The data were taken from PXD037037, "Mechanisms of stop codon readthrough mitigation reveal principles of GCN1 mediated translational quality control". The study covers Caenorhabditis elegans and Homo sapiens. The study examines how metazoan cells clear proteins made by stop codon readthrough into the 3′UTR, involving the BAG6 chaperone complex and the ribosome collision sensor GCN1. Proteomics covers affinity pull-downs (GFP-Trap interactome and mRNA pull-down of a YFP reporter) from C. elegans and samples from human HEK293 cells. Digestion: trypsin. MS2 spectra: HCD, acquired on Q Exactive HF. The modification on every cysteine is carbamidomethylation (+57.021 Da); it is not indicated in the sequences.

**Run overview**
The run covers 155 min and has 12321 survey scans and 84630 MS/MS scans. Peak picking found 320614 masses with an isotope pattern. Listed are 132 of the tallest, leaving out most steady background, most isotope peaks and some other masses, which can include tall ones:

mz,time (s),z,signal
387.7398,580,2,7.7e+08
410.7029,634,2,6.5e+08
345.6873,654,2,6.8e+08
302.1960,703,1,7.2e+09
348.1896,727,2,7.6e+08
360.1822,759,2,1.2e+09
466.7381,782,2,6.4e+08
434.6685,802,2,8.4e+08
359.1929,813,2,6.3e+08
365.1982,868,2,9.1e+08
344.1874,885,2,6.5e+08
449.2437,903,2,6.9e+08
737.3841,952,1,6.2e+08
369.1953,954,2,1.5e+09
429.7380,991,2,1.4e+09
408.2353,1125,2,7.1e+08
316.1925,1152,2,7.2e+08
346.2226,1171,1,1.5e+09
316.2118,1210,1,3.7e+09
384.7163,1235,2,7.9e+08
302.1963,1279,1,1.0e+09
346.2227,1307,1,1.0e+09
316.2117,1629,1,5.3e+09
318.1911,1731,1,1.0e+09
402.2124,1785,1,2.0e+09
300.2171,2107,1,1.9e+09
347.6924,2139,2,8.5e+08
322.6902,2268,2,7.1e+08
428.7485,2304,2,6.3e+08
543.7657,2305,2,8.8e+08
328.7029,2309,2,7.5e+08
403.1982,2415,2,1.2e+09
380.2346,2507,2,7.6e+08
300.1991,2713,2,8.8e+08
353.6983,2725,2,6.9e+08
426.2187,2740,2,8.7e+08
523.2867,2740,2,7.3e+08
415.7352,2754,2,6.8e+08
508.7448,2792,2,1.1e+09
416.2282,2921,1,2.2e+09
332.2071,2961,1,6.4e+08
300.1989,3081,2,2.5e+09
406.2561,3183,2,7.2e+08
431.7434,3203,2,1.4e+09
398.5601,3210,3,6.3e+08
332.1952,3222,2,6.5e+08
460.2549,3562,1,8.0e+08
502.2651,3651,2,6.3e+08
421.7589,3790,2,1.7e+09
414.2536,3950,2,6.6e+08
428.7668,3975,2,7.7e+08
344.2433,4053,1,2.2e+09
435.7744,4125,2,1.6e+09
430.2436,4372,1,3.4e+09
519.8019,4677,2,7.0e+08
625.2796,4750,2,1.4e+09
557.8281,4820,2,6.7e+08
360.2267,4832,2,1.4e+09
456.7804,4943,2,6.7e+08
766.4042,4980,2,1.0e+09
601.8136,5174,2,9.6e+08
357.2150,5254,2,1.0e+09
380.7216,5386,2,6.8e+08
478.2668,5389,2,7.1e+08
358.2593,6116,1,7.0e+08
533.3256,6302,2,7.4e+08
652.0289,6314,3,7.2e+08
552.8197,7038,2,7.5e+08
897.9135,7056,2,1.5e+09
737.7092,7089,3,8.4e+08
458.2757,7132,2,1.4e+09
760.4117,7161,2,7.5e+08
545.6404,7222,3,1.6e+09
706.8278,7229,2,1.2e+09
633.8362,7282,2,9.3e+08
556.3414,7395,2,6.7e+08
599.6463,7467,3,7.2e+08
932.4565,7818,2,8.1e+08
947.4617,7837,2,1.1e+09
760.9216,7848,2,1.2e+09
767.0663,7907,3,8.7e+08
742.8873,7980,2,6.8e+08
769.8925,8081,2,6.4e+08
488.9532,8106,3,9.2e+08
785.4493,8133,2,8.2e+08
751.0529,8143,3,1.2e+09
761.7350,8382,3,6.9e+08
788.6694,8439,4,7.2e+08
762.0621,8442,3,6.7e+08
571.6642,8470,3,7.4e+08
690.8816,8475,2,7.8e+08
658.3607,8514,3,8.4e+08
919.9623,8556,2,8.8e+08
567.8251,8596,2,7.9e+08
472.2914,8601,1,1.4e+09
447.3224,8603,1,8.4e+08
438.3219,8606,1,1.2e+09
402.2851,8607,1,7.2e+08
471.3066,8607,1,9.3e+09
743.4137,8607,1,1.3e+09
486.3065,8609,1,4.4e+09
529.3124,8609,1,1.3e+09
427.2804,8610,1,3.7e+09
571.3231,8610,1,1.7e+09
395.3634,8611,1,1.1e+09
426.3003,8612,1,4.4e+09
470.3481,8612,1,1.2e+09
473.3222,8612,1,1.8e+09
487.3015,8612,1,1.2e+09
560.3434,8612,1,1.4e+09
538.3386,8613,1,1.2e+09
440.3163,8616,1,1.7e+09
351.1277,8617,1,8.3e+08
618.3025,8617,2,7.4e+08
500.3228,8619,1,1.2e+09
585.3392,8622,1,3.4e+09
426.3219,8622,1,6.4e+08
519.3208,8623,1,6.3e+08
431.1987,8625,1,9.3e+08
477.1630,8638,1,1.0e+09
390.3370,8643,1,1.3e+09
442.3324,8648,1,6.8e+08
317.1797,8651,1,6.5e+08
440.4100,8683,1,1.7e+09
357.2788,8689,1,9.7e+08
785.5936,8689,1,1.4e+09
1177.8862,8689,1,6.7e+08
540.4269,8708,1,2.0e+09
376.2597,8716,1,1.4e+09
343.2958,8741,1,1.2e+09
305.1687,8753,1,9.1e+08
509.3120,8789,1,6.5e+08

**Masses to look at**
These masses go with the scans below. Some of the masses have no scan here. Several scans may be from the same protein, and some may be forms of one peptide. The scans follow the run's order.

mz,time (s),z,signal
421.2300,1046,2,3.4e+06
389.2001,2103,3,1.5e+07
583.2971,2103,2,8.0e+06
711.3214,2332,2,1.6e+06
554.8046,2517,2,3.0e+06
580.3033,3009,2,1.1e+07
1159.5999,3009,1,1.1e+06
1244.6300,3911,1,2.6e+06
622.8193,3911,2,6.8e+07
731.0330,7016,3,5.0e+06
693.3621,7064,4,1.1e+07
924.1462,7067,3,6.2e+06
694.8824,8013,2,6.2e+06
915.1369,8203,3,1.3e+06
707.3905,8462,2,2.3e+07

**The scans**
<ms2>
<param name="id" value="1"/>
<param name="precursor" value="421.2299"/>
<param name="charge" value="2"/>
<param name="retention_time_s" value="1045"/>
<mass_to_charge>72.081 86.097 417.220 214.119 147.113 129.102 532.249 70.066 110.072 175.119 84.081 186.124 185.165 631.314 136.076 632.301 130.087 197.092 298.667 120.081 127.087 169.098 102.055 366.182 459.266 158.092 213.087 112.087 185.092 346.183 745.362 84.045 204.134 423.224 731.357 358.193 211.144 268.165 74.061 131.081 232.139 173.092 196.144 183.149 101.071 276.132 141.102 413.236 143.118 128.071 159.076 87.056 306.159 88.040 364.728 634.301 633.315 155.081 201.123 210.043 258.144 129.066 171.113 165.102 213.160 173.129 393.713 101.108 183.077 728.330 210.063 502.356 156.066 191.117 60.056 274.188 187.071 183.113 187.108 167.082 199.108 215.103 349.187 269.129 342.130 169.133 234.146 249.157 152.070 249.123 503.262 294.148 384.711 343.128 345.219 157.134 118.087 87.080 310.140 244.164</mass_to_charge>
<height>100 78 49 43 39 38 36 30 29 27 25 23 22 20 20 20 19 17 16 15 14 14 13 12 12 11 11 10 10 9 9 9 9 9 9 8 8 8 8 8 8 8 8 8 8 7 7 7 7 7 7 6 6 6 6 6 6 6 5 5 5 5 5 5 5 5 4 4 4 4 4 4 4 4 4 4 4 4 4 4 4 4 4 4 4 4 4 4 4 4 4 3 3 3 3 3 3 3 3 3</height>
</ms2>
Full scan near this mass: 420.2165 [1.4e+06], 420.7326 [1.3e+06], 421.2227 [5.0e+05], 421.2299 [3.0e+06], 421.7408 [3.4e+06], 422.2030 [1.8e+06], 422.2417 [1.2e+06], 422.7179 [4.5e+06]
Assigned peaks:
- 175.119: y1
- 232.139: y2
- 459.266: y4
- 631.314: y6
- 211.144: b2
- 268.165: b3
- 158.092: y1-NH3
- 183.149: a2
- 70.066: imm. P
- 86.097: imm. L/I
- 87.056: imm. N
- 88.040: imm. D
- 112.087: imm. R-NH3
Match: LPGDNIGR
Probability correct: 98%
Alternative assignments: none
From: rRNA biogenesis protein RRP5 (let-716, Q18038)

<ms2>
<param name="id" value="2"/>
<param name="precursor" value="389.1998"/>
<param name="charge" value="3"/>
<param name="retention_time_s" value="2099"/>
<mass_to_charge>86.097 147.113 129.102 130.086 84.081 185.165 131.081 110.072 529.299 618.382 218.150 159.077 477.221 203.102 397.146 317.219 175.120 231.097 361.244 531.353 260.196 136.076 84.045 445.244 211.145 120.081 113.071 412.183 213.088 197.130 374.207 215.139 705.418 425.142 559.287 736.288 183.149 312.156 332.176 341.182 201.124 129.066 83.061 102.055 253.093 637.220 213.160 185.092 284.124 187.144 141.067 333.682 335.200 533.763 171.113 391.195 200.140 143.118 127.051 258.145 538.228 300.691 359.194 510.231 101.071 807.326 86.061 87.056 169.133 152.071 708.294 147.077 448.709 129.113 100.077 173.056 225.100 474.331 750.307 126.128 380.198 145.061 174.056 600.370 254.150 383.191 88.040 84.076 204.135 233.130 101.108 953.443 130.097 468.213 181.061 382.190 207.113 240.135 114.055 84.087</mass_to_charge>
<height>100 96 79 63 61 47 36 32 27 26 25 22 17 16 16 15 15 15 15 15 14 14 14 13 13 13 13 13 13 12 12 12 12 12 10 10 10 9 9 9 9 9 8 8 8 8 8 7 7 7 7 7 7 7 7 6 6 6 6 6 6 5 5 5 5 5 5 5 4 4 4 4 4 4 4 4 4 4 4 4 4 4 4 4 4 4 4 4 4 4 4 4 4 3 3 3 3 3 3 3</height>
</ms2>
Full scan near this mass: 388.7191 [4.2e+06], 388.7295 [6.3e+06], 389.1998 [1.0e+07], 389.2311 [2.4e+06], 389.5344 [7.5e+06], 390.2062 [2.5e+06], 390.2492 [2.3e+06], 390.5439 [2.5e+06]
Assigned peaks:
- 147.113: y1
- 218.150: y2
- 317.219: y3
- 529.299: y5
- 333.682: y6++
- 391.195: y7++
- 448.709: y8++
- 953.443: y9
- 477.221: y9++
- 533.763: y10++
- 213.160: b2
- 129.102: y1-H2O
- 130.086: y1-NH3
- 200.140: y2-H2O
- 201.124: y2-NH3
- 382.190: y7-H2O++
- 468.213: y9-H2O++
- 185.165: a2
- 312.156: int PDV
- 383.191: int PDVA
- 425.142: int GDDH
- 84.081: imm. K-NH3
- 86.097: imm. L/I
- 88.040: imm. D
- 101.108: imm. K
- 110.072: imm. H
Match: VLGDDHPDVAK
Probability correct: 99%
Alternative assignments: none
From: Kinesin light chain (klc-2, P46822)

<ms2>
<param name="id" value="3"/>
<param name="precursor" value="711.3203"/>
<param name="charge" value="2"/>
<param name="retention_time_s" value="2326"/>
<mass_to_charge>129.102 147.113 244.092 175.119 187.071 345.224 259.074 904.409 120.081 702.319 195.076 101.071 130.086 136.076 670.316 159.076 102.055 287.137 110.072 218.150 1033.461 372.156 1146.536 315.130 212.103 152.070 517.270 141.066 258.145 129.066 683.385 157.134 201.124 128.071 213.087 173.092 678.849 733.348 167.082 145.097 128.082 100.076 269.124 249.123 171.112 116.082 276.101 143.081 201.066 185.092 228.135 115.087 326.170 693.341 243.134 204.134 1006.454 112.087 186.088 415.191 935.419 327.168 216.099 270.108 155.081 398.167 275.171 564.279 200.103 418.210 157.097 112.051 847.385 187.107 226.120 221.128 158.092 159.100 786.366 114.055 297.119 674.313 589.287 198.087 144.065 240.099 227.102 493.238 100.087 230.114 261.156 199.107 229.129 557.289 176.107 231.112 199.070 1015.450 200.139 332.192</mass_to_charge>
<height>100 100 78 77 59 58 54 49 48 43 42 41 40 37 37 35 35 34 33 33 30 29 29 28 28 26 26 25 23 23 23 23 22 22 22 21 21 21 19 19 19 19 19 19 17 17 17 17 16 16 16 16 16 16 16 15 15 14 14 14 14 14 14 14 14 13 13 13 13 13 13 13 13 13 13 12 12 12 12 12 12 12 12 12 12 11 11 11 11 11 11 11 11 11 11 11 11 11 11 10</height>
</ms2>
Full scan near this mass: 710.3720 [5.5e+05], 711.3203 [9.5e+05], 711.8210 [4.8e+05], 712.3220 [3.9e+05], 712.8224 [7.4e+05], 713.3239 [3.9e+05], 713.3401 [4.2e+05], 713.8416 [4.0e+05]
Assigned peaks:
- 147.113: y1
- 218.150: y2
- 493.238: y4
- 564.279: y5
- 935.419: y8
- 1006.454: y9
- 187.071: b2
- 244.092: b3
- 315.130: b4
- 129.102: y1-H2O
- 130.086: y1-NH3
- 200.139: y2-H2O
- 201.124: y2-NH3
- 418.210: y3-H2O
- 297.119: b4-H2O
- 398.167: b5-H2O
- 159.076: a2
- 216.099: a3
- 287.137: a4
- 702.319: p-H2O++
- 212.103: int GAT-H2O
- 230.114: int GAT
- 101.071: imm. Q
- 102.055: imm. E
Match: GEGATANEQAGW[Dioxidation]AK
Probability correct: 90%
Alternative assignments: none
From: Kinesin light chain (klc-2, P46822)

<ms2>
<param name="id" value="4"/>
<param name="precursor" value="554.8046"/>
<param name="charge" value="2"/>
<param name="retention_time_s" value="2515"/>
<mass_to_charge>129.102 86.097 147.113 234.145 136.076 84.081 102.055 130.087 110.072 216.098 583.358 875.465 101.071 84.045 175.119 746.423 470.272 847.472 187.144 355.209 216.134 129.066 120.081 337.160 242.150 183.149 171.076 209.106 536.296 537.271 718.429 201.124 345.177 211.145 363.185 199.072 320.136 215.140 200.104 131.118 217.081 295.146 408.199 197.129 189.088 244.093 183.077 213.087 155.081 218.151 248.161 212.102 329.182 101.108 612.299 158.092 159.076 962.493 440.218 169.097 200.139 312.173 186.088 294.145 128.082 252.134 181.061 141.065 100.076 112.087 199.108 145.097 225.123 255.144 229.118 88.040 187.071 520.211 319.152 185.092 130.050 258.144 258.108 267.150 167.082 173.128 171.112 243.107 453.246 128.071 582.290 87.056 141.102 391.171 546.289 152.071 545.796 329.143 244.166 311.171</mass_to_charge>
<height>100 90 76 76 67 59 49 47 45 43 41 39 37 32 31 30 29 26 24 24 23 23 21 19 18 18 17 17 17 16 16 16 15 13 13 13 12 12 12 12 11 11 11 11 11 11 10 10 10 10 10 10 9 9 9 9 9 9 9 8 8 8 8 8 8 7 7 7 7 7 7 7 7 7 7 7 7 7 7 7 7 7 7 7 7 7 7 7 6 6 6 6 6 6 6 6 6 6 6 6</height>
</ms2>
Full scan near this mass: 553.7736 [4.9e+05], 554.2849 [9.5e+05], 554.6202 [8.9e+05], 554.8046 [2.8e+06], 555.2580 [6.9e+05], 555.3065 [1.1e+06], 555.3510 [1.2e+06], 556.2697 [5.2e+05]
Assigned peaks:
- 147.113: y1
- 234.145: y2
- 363.185: y3
- 470.272: b4
- 583.358: b5
- 746.423: b6
- 875.465: b7
- 962.493: b8
- 129.102: y1-H2O
- 130.087: y1-NH3
- 216.134: y2-H2O
- 345.177: y3-H2O
- 311.171: y5-H2O++
- 453.246: b4-NH3
- 718.429: a6
- 847.472: a7
- 545.796: p-H2O++
- 546.289: p-NH3++
- 84.045: imm. E-H2O
- 84.081: imm. K-NH3
- 86.097: imm. L/I
- 101.108: imm. K
- 102.055: imm. E
- 112.087: imm. R-NH3
- 136.076: imm. Y
Match: RALEIYESK
Probability correct: 80%
Alternative assignments: none
From: Kinesin light chain (klc-2, P46822), if the peptide is right

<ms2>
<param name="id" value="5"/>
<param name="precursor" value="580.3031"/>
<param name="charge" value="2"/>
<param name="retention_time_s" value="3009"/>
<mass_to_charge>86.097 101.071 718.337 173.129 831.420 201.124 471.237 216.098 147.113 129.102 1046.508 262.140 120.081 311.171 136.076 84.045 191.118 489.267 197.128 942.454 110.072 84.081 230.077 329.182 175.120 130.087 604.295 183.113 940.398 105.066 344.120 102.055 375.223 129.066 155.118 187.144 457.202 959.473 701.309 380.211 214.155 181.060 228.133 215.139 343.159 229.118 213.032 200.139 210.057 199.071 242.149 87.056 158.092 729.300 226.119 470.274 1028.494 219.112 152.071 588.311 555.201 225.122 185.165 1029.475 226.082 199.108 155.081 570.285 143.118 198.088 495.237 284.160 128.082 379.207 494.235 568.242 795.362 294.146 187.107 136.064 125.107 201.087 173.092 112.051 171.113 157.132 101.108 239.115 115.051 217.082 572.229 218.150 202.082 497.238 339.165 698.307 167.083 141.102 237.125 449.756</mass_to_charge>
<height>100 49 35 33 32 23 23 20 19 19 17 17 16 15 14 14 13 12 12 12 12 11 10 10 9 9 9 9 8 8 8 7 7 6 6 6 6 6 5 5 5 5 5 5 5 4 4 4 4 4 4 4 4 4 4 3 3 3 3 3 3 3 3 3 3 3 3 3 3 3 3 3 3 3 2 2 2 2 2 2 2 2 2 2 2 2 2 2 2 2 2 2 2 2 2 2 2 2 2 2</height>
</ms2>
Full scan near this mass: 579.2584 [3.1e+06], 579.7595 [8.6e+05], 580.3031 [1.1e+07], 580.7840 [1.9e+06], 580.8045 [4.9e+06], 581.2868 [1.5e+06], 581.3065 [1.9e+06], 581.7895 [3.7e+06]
Assigned peaks:
- 147.113: y1
- 262.140: y2
- 375.223: y3
- 489.267: y4
- 604.295: y5
- 718.337: y6
- 831.420: y7
- 959.473: y8
- 1046.508: y9
- 201.124: b2
- 329.182: b3
- 129.102: y1-H2O
- 130.087: y1-NH3
- 701.309: y6-NH3
- 942.454: y8-NH3
- 471.237: y8-H2O++
- 1028.494: y9-H2O
- 183.113: b2-H2O
- 311.171: b3-H2O
- 173.129: a2
- 198.088: int SQ-H2O
- 200.139: int IN-CO
- 202.082: int ND-CO
- 214.155: int QI-CO
- 216.098: int SQ
- 228.133: int IN
- 229.118: int LD
- 230.077: int ND
- 242.149: int QI
- 343.159: int IND
- 344.120: int NDN
- 457.202: int INDN
- 84.045: imm. Q-NH3
- 84.081: imm. K-NH3
- 86.097: imm. L/I
- 87.056: imm. N
- 101.071: imm. Q
- 101.108: imm. K
Match: LSQINDNLDK
Probability correct: 99%
Alternative assignments: none
From: Kinesin light chain (klc-2, P46822)

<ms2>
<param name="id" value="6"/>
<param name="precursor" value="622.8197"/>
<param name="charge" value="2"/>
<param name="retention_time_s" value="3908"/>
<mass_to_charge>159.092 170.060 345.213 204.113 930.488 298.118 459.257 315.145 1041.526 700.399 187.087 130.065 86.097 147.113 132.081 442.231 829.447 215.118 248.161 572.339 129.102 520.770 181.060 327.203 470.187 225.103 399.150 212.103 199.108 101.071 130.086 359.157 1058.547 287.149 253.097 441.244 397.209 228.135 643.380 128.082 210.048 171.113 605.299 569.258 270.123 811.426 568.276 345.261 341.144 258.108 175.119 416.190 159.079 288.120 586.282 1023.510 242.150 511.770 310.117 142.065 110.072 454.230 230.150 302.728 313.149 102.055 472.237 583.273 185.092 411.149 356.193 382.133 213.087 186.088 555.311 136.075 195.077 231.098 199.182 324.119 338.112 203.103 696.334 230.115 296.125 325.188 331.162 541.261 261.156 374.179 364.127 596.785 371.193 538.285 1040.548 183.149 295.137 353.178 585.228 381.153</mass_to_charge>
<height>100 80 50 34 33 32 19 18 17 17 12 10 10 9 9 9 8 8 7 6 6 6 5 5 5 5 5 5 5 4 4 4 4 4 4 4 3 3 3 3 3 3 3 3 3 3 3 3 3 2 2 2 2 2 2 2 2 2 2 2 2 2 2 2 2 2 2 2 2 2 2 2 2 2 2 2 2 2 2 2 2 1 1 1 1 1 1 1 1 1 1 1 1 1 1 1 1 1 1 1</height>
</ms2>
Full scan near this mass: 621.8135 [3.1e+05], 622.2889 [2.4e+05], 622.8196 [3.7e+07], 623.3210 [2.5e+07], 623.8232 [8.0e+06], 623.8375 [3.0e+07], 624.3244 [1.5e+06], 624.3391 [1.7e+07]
Assigned peaks:
- 147.113: y1
- 248.161: y2
- 345.213: y3
- 459.257: y4
- 572.339: y5
- 643.380: y6
- 700.399: y7
- 829.447: y8
- 930.488: y9
- 1058.547: y10
- 315.145: b2
- 416.190: b3
- 129.102: y1-H2O
- 130.086: y1-NH3
- 230.150: y2-H2O
- 327.203: y3-H2O
- 441.244: y4-H2O
- 442.231: y4-NH3
- 555.311: y5-NH3
- 811.426: y8-H2O
- 1041.526: y10-NH3
- 520.770: y10-H2O++
- 298.118: b2-NH3
- 585.228: b5-NH3
- 287.149: a2
- 171.113: int PT-CO
- 199.108: int PT
- 203.103: int TE-CO
- 212.103: int NP
- 213.087: int TE-H2O
- 228.135: int LN
- 230.115: int QT
- 231.098: int TE
- 242.150: int GAL
- 258.108: int EGA
- 288.120: int TEG
- 313.149: int NPT
- 325.188: int LNP
- 341.144: int QTE-H2O
- 356.193: int GALN
- 359.157: int QTE
- 371.193: int EGAL
- 86.097: imm. L/I
- 101.071: imm. Q
- 102.055: imm. E
- 159.092: imm. W
Match: WQTEGALNPTK
Probability correct: 99%
Alternative assignments: none
From: C-type lectin domain-containing protein 87 (clec-87, Q9XVS3)

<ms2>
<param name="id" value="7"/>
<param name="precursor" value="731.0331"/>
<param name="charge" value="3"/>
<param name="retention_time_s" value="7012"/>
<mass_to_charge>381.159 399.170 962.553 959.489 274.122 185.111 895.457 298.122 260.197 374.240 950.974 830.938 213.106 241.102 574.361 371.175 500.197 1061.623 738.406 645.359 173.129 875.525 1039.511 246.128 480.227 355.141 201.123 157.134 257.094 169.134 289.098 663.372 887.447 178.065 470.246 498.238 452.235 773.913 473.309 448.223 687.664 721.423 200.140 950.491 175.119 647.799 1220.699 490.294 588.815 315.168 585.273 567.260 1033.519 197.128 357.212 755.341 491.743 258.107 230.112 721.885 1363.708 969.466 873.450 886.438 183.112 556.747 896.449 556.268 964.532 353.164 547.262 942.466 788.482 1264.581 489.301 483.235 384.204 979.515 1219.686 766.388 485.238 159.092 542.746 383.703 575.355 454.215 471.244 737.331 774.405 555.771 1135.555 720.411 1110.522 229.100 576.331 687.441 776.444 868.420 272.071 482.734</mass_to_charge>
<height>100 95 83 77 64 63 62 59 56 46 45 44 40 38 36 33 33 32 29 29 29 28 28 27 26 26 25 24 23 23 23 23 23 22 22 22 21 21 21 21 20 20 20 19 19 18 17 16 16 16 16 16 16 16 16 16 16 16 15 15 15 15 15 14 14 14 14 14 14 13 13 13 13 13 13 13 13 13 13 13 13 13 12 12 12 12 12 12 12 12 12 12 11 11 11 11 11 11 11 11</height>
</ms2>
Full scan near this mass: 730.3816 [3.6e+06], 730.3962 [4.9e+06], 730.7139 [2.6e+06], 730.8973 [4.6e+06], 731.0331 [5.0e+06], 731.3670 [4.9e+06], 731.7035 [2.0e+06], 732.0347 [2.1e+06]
Assigned peaks:
- 260.197: y2
- 489.301: y4
- 576.331: y5
- 663.372: y6
- 776.444: y7
- 588.815: y10++
- 645.359: y11++
- 738.406: y12++
- 773.913: y13++
- 830.938: y14++
- 895.457: y15++
- 959.489: y16++
- 1039.511: y17++
- 274.122: b2
- 886.438: y15-H2O++
- 950.491: y16-H2O++
- 950.974: y16-NH3++
- 246.128: a2
- 159.092: imm. W
Match: LCQENAWLRDELSSTQIK
Probability correct: 99%
Alternative assignments: none
From: Kinesin light chain (klc-2, P46822)

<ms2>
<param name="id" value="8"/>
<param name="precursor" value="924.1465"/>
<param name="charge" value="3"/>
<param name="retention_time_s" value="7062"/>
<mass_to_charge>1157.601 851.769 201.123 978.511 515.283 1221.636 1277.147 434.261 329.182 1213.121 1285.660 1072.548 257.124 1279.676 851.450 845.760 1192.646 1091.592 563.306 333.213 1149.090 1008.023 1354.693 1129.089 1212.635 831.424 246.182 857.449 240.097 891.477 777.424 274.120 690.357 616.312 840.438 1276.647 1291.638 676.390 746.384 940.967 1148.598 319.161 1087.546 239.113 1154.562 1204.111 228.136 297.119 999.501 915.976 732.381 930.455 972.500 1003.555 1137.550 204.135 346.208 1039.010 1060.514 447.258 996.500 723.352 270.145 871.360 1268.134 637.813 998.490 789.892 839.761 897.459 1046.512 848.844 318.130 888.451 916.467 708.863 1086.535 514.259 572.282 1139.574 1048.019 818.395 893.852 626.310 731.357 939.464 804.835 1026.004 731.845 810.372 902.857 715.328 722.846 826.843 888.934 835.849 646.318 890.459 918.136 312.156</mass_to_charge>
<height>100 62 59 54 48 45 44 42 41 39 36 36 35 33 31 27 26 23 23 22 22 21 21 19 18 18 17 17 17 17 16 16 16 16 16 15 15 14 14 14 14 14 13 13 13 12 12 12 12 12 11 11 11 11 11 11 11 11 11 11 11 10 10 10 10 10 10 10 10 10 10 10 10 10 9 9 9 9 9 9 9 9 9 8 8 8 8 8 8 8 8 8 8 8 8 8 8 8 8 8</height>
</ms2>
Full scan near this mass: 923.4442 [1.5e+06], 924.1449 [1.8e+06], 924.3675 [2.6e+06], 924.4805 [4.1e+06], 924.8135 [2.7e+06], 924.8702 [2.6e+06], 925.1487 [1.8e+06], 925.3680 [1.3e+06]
Assigned peaks:
- 246.182: y2
- 333.213: y3
- 434.261: y4
- 563.306: y5
- 676.390: y6
- 777.424: y7
- 891.477: y8
- 978.511: y9
- 1091.592: y10
- 1192.646: y11
- 1279.676: y12
- 708.863: y13++
- 915.976: y16++
- 972.500: y17++
- 1008.023: y18++
- 1072.548: y19++
- 1129.089: y20++
- 1157.601: y21++
- 1221.636: y22++
- 1285.660: y23++
- 890.459: y24+++
- 201.123: b2
- 329.182: b3
- 514.259: b5
- 1354.693: b12
- 746.384: b13++
- 789.892: b14++
- 1048.019: b19++
- 999.501: y18-NH3++
- 1148.598: y21-H2O++
- 1149.090: y21-NH3++
- 1212.635: y22-H2O++
- 1213.121: y22-NH3++
- 1276.647: y23-H2O++
- 1277.147: y23-NH3++
- 312.156: b3-NH3
- 831.424: b15-H2O++
- 888.451: b16-NH3++
- 1039.010: b19-H2O++
- 918.136: p-H2O+++
- 228.136: int VQ
- 257.124: int QQ
- 318.130: int ETS
Match: TVQQGLEALREEHSTISNTLETSVK
Probability correct: 99%
Alternative assignments: none
From: Kinesin light chain (klc-2, P46822)

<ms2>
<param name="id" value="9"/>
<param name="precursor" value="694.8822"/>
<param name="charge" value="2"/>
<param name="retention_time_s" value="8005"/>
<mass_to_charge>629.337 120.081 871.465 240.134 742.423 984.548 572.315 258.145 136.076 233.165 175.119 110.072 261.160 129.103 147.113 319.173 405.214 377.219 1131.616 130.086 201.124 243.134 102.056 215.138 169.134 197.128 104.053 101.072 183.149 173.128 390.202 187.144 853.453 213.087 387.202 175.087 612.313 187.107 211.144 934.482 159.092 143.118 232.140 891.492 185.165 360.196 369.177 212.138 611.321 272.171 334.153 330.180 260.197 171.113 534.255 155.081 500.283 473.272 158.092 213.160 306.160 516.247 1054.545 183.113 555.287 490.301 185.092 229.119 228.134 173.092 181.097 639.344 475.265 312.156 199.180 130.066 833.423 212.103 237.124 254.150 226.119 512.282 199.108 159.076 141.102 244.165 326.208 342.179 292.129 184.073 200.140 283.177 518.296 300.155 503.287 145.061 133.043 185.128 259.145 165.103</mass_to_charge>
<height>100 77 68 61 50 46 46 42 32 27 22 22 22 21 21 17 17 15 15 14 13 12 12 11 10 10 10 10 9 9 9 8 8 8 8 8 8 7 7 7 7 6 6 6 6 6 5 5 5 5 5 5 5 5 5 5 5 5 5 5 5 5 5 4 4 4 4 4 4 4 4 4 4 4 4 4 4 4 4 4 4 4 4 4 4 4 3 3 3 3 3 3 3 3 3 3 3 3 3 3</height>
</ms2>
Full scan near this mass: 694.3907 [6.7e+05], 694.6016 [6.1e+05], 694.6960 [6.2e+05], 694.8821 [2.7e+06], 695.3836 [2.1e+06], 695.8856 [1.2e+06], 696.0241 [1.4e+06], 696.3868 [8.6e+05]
Assigned peaks:
- 175.119: y1
- 232.140: y2
- 319.173: y3
- 475.265: y5
- 572.315: y6
- 629.337: y7
- 742.423: y8
- 871.465: y9
- 984.548: y10
- 1131.616: y11
- 145.061: b2
- 258.145: b3
- 405.214: b4
- 518.296: b5
- 158.092: y1-NH3
- 555.287: y6-NH3
- 611.321: y7-H2O
- 612.313: y7-NH3
- 853.453: y9-H2O
- 240.134: b3-H2O
- 387.202: b4-H2O
- 500.283: b5-H2O
- 377.219: a4
- 490.301: a5
- 143.118: int LG-CO
- 155.081: int GP
- 171.113: int LG
- 173.128: int SL-CO
- 183.113: int SL-H2O
- 187.107: int VS
- 201.124: int SL
- 212.103: int GPG
- 215.138: int IE-CO
- 233.165: int LF-CO
- 243.134: int IE
- 254.150: int PGV
- 261.160: int LF
- 300.155: int ELG
- 390.202: int FIE
- 503.287: int LFIE
- 102.056: imm. E
- 120.081: imm. F
Match: GSLFIELGPGVSGR
Probability correct: 99%
Alternative assignments: none
From: rRNA biogenesis protein RRP5 (let-716, Q18038)

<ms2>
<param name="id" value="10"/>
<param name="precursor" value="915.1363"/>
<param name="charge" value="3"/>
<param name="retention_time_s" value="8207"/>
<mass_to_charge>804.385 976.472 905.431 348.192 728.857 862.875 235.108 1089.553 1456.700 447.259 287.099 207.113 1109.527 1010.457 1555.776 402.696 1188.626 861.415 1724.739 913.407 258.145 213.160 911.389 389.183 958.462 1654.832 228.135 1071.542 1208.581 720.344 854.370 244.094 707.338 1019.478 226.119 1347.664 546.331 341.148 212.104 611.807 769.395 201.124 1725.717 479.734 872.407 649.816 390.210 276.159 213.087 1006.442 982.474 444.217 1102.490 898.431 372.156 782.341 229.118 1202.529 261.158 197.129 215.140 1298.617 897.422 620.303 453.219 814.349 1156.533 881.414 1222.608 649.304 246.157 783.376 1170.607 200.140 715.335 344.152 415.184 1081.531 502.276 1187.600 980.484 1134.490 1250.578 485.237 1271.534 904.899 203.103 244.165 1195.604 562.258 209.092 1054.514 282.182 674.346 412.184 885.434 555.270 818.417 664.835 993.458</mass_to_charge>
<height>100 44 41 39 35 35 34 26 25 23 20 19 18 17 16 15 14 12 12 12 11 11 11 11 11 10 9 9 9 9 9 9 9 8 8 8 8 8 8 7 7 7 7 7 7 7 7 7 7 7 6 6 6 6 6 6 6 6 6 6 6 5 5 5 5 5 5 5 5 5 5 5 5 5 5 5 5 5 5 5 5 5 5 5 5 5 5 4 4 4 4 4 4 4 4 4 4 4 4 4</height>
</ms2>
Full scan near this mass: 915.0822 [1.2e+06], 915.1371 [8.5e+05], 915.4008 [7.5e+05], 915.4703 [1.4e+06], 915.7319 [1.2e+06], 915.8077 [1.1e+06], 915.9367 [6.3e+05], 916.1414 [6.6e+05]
Assigned peaks:
- 390.210: y3
- 620.303: y5
- 707.338: y6
- 804.385: y7
- 402.696: y7++
- 905.431: y8
- 453.219: y8++
- 976.472: y9
- 1089.553: y10
- 1188.626: y11
- 235.108: b2
- 348.192: b3
- 447.259: b4
- 546.331: b5
- 1456.700: b13
- 728.857: b13++
- 1555.776: b14
- 1654.832: b15
- 444.217: y8-H2O++
- 958.462: y9-H2O
- 479.734: y9-H2O++
- 1071.542: y10-H2O
- 1170.607: y11-H2O
- 1195.604: b11-H2O
- 720.344: b13-NH3++
- 769.395: b14-H2O++
- 207.113: a2
- 200.140: int IN-CO
- 201.124: int DI-CO
- 213.160: int IV
- 228.135: int IN
- 229.118: int DI
- 244.094: int NE
- 261.158: int FI
- 415.184: int PSTE
Match: SFIVVDINHSTNEVVLATPSTEQSR
Probability correct: 99%
Alternative assignments: none
From: rRNA biogenesis protein RRP5 (let-716, Q18038)

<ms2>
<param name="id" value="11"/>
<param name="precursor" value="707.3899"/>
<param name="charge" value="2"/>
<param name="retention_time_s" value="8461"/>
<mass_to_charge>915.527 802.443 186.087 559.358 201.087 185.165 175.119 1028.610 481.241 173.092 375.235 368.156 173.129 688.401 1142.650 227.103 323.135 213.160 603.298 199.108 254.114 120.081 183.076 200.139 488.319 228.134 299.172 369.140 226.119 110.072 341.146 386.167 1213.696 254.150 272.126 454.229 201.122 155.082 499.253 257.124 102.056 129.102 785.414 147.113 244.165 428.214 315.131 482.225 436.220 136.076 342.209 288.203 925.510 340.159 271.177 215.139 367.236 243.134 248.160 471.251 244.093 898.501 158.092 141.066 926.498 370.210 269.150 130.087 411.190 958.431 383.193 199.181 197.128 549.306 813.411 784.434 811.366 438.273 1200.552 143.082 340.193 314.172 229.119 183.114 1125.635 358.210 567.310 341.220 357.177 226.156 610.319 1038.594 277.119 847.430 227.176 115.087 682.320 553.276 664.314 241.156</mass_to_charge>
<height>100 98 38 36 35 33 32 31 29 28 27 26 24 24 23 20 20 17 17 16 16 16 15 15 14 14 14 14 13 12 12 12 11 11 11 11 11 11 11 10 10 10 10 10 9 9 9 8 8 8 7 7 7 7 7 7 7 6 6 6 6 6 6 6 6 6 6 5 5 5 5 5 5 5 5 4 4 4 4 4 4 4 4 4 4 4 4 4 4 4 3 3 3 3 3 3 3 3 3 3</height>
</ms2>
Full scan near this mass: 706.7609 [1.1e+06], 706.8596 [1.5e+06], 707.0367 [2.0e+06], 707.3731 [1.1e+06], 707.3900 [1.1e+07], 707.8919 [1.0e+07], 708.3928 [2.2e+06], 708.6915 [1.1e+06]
Assigned peaks:
- 175.119: y1
- 288.203: y2
- 375.235: y3
- 488.319: y4
- 559.358: y5
- 688.401: y6
- 802.443: y7
- 915.527: y8
- 1028.610: y9
- 1142.650: y10
- 1213.696: y11
- 201.087: b2
- 272.126: b3
- 386.167: b4
- 499.253: b5
- 158.092: y1-NH3
- 271.177: y2-NH3
- 358.210: y3-NH3
- 784.434: y7-H2O
- 785.414: y7-NH3
- 898.501: y8-NH3
- 1125.635: y10-NH3
- 183.076: b2-H2O
- 254.114: b3-H2O
- 368.156: b4-H2O
- 369.140: b4-NH3
- 481.241: b5-H2O
- 482.225: b5-NH3
- 102.056: a1
- 173.092: a2
- 115.087: int AA-CO
- 143.082: int AA
- 173.129: int LS-CO
- 183.114: int LS-H2O
- 186.087: int AN
- 199.181: int LL-CO
- 200.139: int NL-CO
- 201.122: int LS
- 227.176: int LL
- 228.134: int NL
- 244.093: int NE
- 257.124: int AAN
- 299.172: int ANL
- 314.172: int EAL
- 315.131: int NEA
- 341.220: int NLL
- 357.177: int LNE
- 370.210: int AANL
- 428.214: int LNEA
Match: EAANLLNEALSIR
Probability correct: 99%
Alternative assignments: none
From: Kinesin light chain (klc-2, P46822)

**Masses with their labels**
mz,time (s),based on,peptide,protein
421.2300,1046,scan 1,LPGDNIGR,let-716
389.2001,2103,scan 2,VLGDDHPDVAK,klc-2
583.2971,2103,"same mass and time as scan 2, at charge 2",VLGDDHPDVAK,klc-2
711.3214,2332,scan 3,GEGATANEQAGW[Dioxidation]AK,klc-2
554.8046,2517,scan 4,RALEIYESK (uncertain),"klc-2, if the peptide is right"
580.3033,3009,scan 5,LSQINDNLDK,klc-2
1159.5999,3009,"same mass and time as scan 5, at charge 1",LSQINDNLDK,klc-2
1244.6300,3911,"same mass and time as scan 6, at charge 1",WQTEGALNPTK,clec-87
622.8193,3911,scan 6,WQTEGALNPTK,clec-87
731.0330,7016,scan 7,LCQENAWLRDELSSTQIK,klc-2
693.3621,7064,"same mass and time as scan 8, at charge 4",TVQQGLEALREEHSTISNTLETSVK,klc-2
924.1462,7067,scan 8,TVQQGLEALREEHSTISNTLETSVK,klc-2
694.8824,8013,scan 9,GSLFIELGPGVSGR,let-716
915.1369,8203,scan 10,SFIVVDINHSTNEVVLATPSTEQSR,let-716
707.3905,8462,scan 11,EAANLLNEALSIR,klc-2

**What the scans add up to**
- Scans 1, 9 and 10: 3 peptides of rRNA biogenesis protein RRP5 (let-716, Q18038). These scans cover residues 870-894, 1027-1034 and 1303-1316 of its 1743 residues.
- Scans 2, 3, 5, 7, 8 and 11: 6 peptides of Kinesin light chain (klc-2, P46822). These scans cover residues 15-39, 53-62, 97-114, 266-278, 323-333 and 433-446 of its 540 residues. Scan 4 may belong here too.